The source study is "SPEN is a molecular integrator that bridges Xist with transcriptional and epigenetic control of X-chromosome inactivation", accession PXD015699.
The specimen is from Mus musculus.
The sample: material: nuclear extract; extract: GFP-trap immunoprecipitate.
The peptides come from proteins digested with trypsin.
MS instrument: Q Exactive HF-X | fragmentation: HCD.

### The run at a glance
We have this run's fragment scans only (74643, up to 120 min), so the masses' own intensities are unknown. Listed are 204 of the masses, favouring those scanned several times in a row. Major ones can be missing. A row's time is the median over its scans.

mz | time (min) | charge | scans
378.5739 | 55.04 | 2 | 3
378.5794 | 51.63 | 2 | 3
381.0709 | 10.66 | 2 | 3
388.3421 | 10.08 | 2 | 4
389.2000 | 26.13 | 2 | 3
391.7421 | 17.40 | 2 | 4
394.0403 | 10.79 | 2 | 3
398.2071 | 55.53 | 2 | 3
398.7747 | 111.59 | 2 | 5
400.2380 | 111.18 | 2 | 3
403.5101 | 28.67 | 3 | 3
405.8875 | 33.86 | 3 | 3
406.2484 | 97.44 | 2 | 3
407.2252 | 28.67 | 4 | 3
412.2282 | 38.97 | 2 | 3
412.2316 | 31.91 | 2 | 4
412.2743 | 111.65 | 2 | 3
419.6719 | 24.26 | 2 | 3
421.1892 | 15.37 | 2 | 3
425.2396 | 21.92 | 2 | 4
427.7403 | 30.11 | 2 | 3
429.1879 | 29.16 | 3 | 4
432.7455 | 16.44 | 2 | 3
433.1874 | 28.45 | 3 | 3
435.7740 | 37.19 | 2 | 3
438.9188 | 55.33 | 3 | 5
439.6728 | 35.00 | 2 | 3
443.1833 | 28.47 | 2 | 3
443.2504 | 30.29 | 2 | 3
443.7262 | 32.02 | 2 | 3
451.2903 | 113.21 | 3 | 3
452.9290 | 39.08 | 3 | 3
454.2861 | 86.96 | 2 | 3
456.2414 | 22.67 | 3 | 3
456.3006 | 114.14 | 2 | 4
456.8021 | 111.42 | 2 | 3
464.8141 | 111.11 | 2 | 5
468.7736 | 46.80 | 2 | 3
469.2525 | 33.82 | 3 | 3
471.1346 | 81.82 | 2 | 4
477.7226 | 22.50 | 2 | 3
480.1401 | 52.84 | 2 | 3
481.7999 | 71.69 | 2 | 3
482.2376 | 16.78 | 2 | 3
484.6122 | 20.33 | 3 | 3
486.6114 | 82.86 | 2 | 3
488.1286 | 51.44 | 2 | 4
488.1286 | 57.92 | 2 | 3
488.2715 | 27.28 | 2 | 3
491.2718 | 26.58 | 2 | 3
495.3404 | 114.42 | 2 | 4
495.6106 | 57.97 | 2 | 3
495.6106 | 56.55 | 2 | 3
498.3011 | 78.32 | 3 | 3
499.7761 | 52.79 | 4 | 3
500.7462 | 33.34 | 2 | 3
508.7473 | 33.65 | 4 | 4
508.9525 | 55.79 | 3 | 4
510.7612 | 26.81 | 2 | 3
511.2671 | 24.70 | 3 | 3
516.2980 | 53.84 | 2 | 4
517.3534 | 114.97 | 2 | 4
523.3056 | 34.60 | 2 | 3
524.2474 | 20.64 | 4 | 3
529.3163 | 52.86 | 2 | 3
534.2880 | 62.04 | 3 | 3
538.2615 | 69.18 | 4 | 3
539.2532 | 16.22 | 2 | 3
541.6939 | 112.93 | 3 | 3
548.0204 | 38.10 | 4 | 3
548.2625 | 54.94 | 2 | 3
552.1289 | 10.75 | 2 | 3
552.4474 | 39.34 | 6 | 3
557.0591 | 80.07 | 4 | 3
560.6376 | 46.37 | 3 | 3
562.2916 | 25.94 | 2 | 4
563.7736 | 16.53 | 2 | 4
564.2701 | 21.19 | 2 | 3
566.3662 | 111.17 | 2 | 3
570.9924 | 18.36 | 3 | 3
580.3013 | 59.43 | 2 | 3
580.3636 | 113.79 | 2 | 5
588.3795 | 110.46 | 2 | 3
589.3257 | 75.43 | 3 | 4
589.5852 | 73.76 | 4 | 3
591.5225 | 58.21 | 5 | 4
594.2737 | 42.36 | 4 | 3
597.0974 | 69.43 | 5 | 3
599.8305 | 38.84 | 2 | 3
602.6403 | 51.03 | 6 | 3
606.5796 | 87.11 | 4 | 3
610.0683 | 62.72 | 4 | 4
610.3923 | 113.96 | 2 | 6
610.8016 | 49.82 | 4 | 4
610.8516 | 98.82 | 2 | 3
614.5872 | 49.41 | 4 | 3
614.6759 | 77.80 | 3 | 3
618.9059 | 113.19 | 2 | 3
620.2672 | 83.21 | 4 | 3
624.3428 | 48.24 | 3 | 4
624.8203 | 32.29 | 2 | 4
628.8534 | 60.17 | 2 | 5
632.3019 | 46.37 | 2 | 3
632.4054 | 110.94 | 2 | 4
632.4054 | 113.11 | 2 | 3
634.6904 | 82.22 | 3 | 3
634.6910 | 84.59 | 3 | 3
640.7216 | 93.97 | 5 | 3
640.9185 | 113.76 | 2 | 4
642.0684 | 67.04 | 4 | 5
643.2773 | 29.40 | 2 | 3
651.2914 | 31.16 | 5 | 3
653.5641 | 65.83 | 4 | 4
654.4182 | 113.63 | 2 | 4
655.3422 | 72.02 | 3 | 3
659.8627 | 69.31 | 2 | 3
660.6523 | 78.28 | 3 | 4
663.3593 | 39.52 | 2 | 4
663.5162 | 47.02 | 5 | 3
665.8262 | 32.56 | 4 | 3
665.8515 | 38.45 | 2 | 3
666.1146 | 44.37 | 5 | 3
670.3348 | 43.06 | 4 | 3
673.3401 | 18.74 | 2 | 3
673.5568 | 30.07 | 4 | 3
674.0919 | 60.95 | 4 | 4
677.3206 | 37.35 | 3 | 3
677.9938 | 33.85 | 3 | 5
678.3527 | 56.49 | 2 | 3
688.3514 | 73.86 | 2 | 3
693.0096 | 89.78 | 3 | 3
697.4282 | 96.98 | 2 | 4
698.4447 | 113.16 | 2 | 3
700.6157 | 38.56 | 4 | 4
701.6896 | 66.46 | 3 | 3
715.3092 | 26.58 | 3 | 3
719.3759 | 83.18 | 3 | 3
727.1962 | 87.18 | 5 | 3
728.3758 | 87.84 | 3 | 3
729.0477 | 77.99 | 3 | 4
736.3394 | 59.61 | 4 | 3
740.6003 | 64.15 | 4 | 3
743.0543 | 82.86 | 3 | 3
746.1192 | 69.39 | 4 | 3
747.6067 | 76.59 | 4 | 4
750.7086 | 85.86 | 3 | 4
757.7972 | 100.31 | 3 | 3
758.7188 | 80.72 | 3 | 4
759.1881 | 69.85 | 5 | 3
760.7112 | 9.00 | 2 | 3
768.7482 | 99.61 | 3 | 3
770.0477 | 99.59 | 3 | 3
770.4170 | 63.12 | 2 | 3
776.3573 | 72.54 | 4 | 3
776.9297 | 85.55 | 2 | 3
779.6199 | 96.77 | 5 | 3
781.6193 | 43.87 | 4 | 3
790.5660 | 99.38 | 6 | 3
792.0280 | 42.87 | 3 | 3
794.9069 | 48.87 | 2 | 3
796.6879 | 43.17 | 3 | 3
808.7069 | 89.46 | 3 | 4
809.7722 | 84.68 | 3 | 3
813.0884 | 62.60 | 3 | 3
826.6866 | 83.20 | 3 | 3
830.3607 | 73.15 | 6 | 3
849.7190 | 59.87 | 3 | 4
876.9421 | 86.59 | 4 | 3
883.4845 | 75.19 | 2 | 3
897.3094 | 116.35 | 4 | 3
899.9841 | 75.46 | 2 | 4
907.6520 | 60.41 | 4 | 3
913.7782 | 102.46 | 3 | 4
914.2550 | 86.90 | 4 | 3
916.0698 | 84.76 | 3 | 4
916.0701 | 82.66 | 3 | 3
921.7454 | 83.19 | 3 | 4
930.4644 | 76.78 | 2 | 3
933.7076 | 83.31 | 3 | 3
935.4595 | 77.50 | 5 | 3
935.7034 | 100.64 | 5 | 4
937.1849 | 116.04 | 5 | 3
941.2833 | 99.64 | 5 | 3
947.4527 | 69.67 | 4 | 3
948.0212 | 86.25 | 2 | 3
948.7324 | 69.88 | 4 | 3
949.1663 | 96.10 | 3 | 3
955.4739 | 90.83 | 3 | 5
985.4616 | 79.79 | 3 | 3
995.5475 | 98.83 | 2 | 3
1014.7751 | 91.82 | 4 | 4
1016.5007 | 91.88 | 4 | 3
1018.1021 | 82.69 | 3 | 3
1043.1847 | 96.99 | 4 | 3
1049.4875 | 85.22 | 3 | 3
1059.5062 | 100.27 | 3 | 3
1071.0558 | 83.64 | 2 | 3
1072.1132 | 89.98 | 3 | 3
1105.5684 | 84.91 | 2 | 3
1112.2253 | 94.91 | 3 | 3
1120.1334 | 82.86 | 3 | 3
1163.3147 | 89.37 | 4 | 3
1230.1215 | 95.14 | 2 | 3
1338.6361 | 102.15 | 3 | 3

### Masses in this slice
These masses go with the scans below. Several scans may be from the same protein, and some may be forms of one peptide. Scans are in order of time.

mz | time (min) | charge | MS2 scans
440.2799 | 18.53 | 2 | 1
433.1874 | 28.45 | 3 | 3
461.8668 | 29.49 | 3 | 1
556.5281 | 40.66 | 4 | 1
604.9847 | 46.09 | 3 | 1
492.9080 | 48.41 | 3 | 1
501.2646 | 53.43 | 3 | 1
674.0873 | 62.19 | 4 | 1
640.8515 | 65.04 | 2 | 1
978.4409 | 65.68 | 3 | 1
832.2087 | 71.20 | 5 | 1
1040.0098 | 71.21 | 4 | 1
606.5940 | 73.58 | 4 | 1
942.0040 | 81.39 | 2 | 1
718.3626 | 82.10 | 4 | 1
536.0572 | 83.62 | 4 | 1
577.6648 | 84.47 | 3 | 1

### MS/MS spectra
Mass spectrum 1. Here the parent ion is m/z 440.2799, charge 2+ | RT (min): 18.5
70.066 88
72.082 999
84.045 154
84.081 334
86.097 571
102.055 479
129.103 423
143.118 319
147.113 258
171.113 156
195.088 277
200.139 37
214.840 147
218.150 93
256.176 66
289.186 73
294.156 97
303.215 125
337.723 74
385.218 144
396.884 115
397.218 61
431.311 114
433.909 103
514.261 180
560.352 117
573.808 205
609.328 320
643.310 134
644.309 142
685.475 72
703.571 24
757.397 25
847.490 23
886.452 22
Annotated peaks:
mz,ion
72.082,V immonium
84.081,K-17 immonium
86.097,L/I immonium
129.103,y1-18
147.113,y1
195.088,b2
294.156,b3
303.215,y2
685.475,y6
ID: GHVLAVRK (prob. 95%)

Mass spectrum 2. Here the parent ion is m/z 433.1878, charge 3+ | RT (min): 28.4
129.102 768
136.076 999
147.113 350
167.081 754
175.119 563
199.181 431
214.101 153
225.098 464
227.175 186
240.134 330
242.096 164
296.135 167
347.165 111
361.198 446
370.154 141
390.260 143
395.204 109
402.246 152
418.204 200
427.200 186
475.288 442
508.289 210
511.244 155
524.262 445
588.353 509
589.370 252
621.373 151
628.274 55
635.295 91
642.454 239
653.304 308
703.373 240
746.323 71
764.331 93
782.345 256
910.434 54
Annotated peaks: no assignments
ID: unidentified

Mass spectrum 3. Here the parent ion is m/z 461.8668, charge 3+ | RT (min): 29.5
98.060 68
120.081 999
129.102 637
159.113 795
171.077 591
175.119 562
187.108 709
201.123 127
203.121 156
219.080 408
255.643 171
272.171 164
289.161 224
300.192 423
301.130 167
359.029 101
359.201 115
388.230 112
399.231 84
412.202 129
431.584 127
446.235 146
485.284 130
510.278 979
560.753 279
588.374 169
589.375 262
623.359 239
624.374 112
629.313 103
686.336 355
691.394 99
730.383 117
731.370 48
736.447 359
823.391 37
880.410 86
Annotated peaks:
mz,ion
175.119,y1
219.080,a2
272.171,y2
301.130,internal-GGW
412.202,y7^2
560.753,y10-17^2
629.313,y5
686.336,y6
823.391,y7
880.410,y8
ID: DMQEGHGGWNPR (prob. 99%)

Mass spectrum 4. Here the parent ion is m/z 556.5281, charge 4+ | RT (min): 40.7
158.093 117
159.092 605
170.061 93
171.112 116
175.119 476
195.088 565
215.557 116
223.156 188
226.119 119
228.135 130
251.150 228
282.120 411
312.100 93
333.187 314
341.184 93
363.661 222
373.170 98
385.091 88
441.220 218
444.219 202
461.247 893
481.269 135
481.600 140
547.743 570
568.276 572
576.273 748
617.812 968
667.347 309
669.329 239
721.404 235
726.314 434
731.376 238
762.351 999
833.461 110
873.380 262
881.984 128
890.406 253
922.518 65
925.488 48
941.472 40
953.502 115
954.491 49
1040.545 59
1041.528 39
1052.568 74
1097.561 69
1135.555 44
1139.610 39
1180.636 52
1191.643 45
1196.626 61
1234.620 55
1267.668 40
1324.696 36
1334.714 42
Annotated peaks:
mz,ion
158.093,y1-17
159.092,W immonium
175.119,y1
195.088,b2
228.135,internal-VQ
282.120,b3
333.187,y3
373.170,y6-17^2
444.219,y4-17
461.247,y4
568.276,b11^2
576.273,y5
617.812,b12^2
667.347,b13^2
731.376,b14^2
762.351,y6
873.380,y7-17
890.406,y7
1135.555,b11
1234.620,b12
ID: HGSPSTPDRTVVVQWDQGTR (prob. 99%)

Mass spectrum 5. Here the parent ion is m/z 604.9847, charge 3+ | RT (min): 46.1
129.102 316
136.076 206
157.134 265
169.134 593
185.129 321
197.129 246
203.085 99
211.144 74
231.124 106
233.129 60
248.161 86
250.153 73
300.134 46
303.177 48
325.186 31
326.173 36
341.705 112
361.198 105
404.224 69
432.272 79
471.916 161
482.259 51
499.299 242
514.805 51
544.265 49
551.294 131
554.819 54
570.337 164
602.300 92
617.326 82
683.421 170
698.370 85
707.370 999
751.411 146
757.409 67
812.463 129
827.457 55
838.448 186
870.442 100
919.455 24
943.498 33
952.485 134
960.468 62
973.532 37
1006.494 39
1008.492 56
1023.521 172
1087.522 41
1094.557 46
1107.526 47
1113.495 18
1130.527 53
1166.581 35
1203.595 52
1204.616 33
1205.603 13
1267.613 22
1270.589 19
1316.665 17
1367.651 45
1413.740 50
Annotated peaks:
mz,ion
250.153,y4^2
303.177,y2
499.299,y4
570.337,y5
683.421,y6
812.463,y7
870.442,b8
943.498,y8
1113.495,b10-17
1130.527,b10
ID: AERTGLQNMELAPVQR (prob. 90%)

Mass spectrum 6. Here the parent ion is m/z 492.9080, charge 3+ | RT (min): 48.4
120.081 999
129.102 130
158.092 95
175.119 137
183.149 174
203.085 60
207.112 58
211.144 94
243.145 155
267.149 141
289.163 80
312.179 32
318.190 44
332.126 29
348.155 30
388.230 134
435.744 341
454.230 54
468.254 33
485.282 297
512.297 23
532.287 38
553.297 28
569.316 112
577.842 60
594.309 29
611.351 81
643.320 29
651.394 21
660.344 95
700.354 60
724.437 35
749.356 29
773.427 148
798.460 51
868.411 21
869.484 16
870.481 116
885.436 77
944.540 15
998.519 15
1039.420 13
Annotated peaks:
mz,ion
120.081,F immonium
158.092,y1-17
175.119,y1
203.085,b2
312.179,y2
332.126,b3
348.155,internal-AEF
512.297,y4
569.316,y5
700.354,y6
868.411,y8-17
885.436,y8
998.519,y9
ID: MAEFIGQMGTVHR (prob. 99%)

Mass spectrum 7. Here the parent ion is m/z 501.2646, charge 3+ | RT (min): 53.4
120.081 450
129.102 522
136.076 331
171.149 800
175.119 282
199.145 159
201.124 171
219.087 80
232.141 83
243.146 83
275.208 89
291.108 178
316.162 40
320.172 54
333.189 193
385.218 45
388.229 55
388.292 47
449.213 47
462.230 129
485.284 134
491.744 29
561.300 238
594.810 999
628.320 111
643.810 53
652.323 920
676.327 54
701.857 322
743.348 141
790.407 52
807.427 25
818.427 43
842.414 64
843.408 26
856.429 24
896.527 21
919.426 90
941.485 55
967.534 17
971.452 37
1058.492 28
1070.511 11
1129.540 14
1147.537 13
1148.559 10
Annotated peaks:
mz,ion
171.149,a2
175.119,y1
199.145,b2
232.141,y2
316.162,y3-17
333.189,y3
385.218,internal-DIR
462.230,y4
561.300,y5
594.810,y10^2
643.810,y11-17^2
652.323,y11^2
676.327,y6
701.857,y12^2
919.426,y8
941.485,b8
ID: VVDIRGWDVETGR (prob. 99%)

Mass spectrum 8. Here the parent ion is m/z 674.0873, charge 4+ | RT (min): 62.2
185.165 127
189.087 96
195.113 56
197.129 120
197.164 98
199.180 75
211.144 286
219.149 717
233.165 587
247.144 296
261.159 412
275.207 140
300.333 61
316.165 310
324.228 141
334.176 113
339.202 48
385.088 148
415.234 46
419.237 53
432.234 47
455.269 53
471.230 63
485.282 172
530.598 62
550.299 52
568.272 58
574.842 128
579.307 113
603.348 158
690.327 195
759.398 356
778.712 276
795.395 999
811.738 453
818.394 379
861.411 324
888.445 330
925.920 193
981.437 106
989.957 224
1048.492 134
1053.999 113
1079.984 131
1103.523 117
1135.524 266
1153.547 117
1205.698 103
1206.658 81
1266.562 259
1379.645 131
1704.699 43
Annotated peaks: no assignments
ID: unassigned

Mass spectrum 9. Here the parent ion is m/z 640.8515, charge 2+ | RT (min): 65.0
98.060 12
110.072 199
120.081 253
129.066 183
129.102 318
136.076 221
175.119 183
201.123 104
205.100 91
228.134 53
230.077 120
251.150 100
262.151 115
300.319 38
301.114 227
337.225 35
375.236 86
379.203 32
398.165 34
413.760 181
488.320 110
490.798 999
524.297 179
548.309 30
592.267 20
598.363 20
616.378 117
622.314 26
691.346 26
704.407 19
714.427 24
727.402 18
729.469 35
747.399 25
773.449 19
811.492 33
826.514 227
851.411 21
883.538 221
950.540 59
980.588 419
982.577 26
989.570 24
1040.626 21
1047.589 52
Annotated peaks:
mz,ion
129.066,b2
175.119,y1
201.123,internal-LS
230.077,internal-GGD
262.151,y2
301.114,b4
375.236,y3
398.165,b5
413.760,y7^2
488.320,y4
490.798,y9^2
548.309,y10^2
598.363,y5-18
616.378,y5
729.469,y6
826.514,y7
883.538,y8
980.588,y9
ID: AGGDPGPLQLLSR (prob. 99%)

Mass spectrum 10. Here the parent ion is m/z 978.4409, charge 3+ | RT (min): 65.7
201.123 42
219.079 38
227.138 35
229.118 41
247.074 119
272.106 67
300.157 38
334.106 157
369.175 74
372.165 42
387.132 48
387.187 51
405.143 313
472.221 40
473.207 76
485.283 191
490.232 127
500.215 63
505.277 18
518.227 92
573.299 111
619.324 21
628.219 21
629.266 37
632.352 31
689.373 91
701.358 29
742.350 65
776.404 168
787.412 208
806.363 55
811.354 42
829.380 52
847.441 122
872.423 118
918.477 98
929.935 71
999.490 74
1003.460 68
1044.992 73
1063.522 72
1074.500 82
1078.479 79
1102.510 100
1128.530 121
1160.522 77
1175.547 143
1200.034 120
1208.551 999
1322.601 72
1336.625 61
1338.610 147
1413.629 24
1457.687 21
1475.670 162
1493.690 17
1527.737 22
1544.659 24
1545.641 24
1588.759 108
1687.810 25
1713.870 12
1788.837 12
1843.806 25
Annotated peaks:
mz,ion
201.123,internal-TV
219.079,internal-SM
229.118,internal-DL
247.074,internal-MD
272.106,b3-18
334.106,internal-SMD
387.132,b4-18
405.143,b4
490.232,a5
500.215,b5-18
518.227,b5
573.299,y5
628.219,internal-PDDEGN
701.358,y6
872.423,y8
1003.460,y9
1044.992,y19^2
1074.500,y10
1102.510,y20^2
1175.547,y11
1200.034,y22-17^2
1208.551,y22^2
1322.601,y24^2
1338.610,y12
1475.670,y13
1588.759,y14
1687.810,y15
ID: ASMDLPDDEGNTVLHYTAMGNQPEATR (prob. 99%)

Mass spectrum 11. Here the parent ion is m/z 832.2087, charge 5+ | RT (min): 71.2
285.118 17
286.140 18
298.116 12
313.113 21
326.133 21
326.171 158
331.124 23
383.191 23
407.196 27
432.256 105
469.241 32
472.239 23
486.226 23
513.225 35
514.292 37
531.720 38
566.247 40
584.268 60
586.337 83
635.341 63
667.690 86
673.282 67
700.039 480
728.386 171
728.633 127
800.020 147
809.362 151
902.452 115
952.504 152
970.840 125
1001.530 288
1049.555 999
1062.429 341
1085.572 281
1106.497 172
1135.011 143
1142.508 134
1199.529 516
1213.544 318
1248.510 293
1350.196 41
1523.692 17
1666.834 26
Annotated peaks:
mz,ion
286.140,internal-IDG
313.113,b3-17
326.171,internal-PID
331.124,internal-DGGT
383.191,internal-PIDG
407.196,y7^2
432.256,y4
486.226,y9^2
531.720,b9^2
635.341,y17^3
667.690,y18^3
673.282,b11^2
700.039,y19^3
952.504,y17^2
1049.555,y19^2
1062.429,b9
1248.510,b10
1350.196,y26^2
ID: QNSHFSTMEWPIDGGTSLAPPPPQRDLLLTGHEDGTVR (prob. 90%)

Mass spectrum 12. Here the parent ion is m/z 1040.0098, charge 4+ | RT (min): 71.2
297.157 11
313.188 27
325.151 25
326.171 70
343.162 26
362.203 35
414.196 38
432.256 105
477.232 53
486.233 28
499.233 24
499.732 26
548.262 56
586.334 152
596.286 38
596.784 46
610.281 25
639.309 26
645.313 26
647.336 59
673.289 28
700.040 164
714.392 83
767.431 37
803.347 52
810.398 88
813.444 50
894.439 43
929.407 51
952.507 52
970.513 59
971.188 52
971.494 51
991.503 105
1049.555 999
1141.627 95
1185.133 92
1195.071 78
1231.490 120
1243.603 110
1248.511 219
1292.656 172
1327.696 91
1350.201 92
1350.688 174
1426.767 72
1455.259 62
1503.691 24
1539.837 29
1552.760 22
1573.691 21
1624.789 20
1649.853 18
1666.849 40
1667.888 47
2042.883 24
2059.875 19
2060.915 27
Same neutral mass as scan 11, at another charge and at about the same time. The peaks in common include scan 11's b10, b11^2, y4, y9^2, y17^2, y19^2, y19^3 and y26^2.
Annotated peaks:
mz,ion
326.171,internal-PID
343.162,internal-IDGG
432.256,y4
477.232,y9-18^2
486.233,y9^2
647.336,y12-17^2
673.289,b11^2
700.040,y19^3
929.407,b17-18^2
952.507,y17^2
970.513,y28^3
1049.555,y19^2
1141.627,y21^2
1185.133,y22^2
1231.490,b10-17
1248.511,b10
1350.201,y26^2
1455.259,y28^2
1573.691,b13
2042.883,b19-17
ID: QNSHFSTMEWPIDGGTSLAPPPPQRDLLLTGHEDGTVR (prob. 90%)

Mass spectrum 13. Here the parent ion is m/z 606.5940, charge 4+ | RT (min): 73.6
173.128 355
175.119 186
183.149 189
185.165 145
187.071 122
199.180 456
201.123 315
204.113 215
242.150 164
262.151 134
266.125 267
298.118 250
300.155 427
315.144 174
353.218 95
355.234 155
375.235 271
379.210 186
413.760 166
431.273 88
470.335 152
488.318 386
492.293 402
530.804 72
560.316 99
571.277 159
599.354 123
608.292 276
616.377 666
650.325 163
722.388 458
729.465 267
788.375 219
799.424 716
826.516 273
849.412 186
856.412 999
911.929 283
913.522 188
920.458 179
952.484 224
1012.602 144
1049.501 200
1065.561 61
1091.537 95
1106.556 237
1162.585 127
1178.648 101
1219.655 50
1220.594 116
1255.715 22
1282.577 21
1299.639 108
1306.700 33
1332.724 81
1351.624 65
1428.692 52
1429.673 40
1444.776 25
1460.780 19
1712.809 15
Compared with scan 9, the neutral mass is about 1142.66 Da heavier. Recurring here: scan 9's y1, y2, y3, y4, y5, y6, y7 and y7^2.
Annotated peaks:
mz,ion
175.119,y1
262.151,y2
266.125,b2
375.235,y3
379.210,b3
413.760,y7^2
488.318,y4
492.293,b4
599.354,y5-17
616.377,y5
722.388,b14^2
729.465,y6
799.424,b16^2
826.516,y7
ID: HQLLPLVADRAGGDPGPLQLLSR (prob. 99%)
Another precursor seems to contribute: LIQLMEEIMAEKENK, 3+, precursor 606.98. Ions: b3 355.234, y7 849.412, y9 1091.537, y11 1351.624

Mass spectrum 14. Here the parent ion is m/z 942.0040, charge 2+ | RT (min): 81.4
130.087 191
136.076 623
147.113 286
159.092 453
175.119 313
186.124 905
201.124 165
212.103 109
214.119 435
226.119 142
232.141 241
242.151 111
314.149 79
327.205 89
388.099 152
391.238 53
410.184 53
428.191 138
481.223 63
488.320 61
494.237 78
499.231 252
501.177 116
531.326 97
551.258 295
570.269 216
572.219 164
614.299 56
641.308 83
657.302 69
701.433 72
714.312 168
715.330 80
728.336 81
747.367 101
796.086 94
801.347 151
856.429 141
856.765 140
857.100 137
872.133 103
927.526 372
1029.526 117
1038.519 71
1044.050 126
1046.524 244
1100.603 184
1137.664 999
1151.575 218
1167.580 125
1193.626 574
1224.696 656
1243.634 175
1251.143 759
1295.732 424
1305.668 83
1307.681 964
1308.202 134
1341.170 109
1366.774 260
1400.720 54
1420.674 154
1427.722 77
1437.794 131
Annotated peaks:
mz,ion
159.092,W immonium
175.119,y1
214.119,internal-AAA
428.191,b4-18
499.231,b5-18
531.326,y5
570.269,b6-18
641.308,b7-18
701.433,y7
728.336,b8-18
927.526,y9
1137.664,y11
1224.696,y12
1295.732,y13
1366.774,y14
1437.794,y15
ID: ASWTAAASPLPEGILGSVR (prob. 99%)

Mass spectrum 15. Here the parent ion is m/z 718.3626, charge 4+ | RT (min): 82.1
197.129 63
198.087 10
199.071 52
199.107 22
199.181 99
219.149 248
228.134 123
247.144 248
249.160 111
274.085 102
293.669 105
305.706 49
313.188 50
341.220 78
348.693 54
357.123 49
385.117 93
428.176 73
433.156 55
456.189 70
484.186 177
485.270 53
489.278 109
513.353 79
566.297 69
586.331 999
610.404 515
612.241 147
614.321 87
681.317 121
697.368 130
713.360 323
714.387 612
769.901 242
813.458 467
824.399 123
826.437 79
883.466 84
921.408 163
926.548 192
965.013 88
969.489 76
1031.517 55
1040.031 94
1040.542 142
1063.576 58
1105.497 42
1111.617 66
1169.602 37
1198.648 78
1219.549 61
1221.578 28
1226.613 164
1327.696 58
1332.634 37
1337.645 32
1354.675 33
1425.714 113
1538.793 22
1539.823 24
Annotated peaks:
mz,ion
219.149,a2
247.144,b2
305.706,y5^2
313.188,internal-IAQ
341.220,internal-NLI
428.176,internal-PSEN
433.156,internal-TDTD
513.353,y4
610.404,y5
713.360,y12^2
769.901,y13^2
826.437,y14^2
883.466,y15^2
1031.517,y18-17^2
1040.031,y18^2
1040.542,y18^2 isotope
1105.497,b10
1169.602,y9
1219.549,b11
1226.613,y10
1332.634,b12
1337.645,y11-17
1354.675,y11
1425.714,y12
1538.793,y13
ID: VFLTDTDPSENLIAQGEDEWPPLRK (prob. 99%)

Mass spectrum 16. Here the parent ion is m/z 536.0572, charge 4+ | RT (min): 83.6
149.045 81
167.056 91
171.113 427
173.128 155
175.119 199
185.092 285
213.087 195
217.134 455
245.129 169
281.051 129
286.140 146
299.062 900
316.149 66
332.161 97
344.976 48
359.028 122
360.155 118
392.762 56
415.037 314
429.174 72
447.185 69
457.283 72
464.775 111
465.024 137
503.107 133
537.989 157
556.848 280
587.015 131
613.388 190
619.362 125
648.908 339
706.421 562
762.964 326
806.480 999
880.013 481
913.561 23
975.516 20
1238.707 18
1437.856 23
Annotated peaks:
mz,ion
171.113,b2
175.119,y1
185.092,internal-DP-28
213.087,internal-DP
217.134,internal-PF-28
245.129,internal-PF
286.140,b3
316.149,internal-SLD
332.161,internal-PFS
360.155,internal-DPF
392.762,y7^2
447.185,internal-DPFS
457.283,y8^2
464.775,y17^4
465.024,y17^4 isotope
537.989,y15^3
556.848,y10^2
587.015,y16^3
613.388,y11^2
619.362,y17^3
648.908,y12^2
706.421,y13^2
762.964,y14^2
806.480,y15^2
880.013,y16^2
913.561,y8
ID: GIDPFSLDALAKEGIVALRR (prob. 99%)

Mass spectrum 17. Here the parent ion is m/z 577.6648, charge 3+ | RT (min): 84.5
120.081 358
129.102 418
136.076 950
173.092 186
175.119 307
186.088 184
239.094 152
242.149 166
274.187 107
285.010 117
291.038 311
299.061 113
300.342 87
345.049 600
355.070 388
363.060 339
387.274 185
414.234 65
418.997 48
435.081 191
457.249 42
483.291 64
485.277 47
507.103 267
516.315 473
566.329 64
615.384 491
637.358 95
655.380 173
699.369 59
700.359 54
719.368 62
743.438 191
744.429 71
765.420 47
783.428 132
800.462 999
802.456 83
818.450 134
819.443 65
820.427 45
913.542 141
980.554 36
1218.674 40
Annotated peaks:
mz,ion
136.076,Y immonium
173.092,b2
175.119,y1
186.088,internal-GQ
242.149,internal-LQ
274.187,y2
387.274,y3
414.234,b4
516.315,y4
566.329,b6-18
615.384,y5
637.358,b7-18
655.380,b7
743.438,y6
783.428,y7-17
800.462,y7
818.450,b8
913.542,y8
1218.674,y11
ID: TALQVAAYLGQVELVR (prob. 99%)

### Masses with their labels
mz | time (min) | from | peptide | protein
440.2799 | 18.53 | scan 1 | GHVLAVRK | Mib2
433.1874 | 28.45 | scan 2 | unknown | -
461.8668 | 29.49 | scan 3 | DMQEGHGGWNPR | Mib2
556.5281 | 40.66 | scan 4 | HGSPSTPDRTVVVQWDQGTR | Mib2
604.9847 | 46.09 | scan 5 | AERTGLQNMELAPVQR | Llgl2
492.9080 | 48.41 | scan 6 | MAEFIGQMGTVHR | Mib2
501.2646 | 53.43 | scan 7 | VVDIRGWDVETGR | Mib2
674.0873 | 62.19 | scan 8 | unknown | -
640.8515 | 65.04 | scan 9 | AGGDPGPLQLLSR | Mib2
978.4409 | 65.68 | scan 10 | ASMDLPDDEGNTVLHYTAMGNQPEATR | Mib2
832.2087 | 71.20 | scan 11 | QNSHFSTMEWPIDGGTSLAPPPPQRDLLLTGHEDGTVR | Llgl2
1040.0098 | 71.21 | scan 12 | QNSHFSTMEWPIDGGTSLAPPPPQRDLLLTGHEDGTVR | Llgl2
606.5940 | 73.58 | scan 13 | HQLLPLVADRAGGDPGPLQLLSR | Mib2
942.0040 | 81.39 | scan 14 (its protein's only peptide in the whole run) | ASWTAAASPLPEGILGSVR | Mtnap1 (rests on one peptide)
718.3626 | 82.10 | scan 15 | VFLTDTDPSENLIAQGEDEWPPLRK | Llgl2
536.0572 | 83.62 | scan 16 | GIDPFSLDALAKEGIVALRR | Cct6a
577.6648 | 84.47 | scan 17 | TALQVAAYLGQVELVR | Mib2

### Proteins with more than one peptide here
- Scans 1, 3, 4, 6, 7, 9, 10, 13 and 17: 9 peptides of E3 ubiquitin-protein ligase MIB2 (Mib2, Q8R516). These scans cover residues 42-61, 184-196, 274-298, 483-498, 505-531, 627-634 and 728-750 of its 973 residues.
- Scans 5, 11, 12 and 15: 3 peptides of LLGL scribble cell polarity complex component 2 (Llgl2, Q3TJ91). These scans cover residues 411-448, 468-492 and 685-700 of its 1027 residues.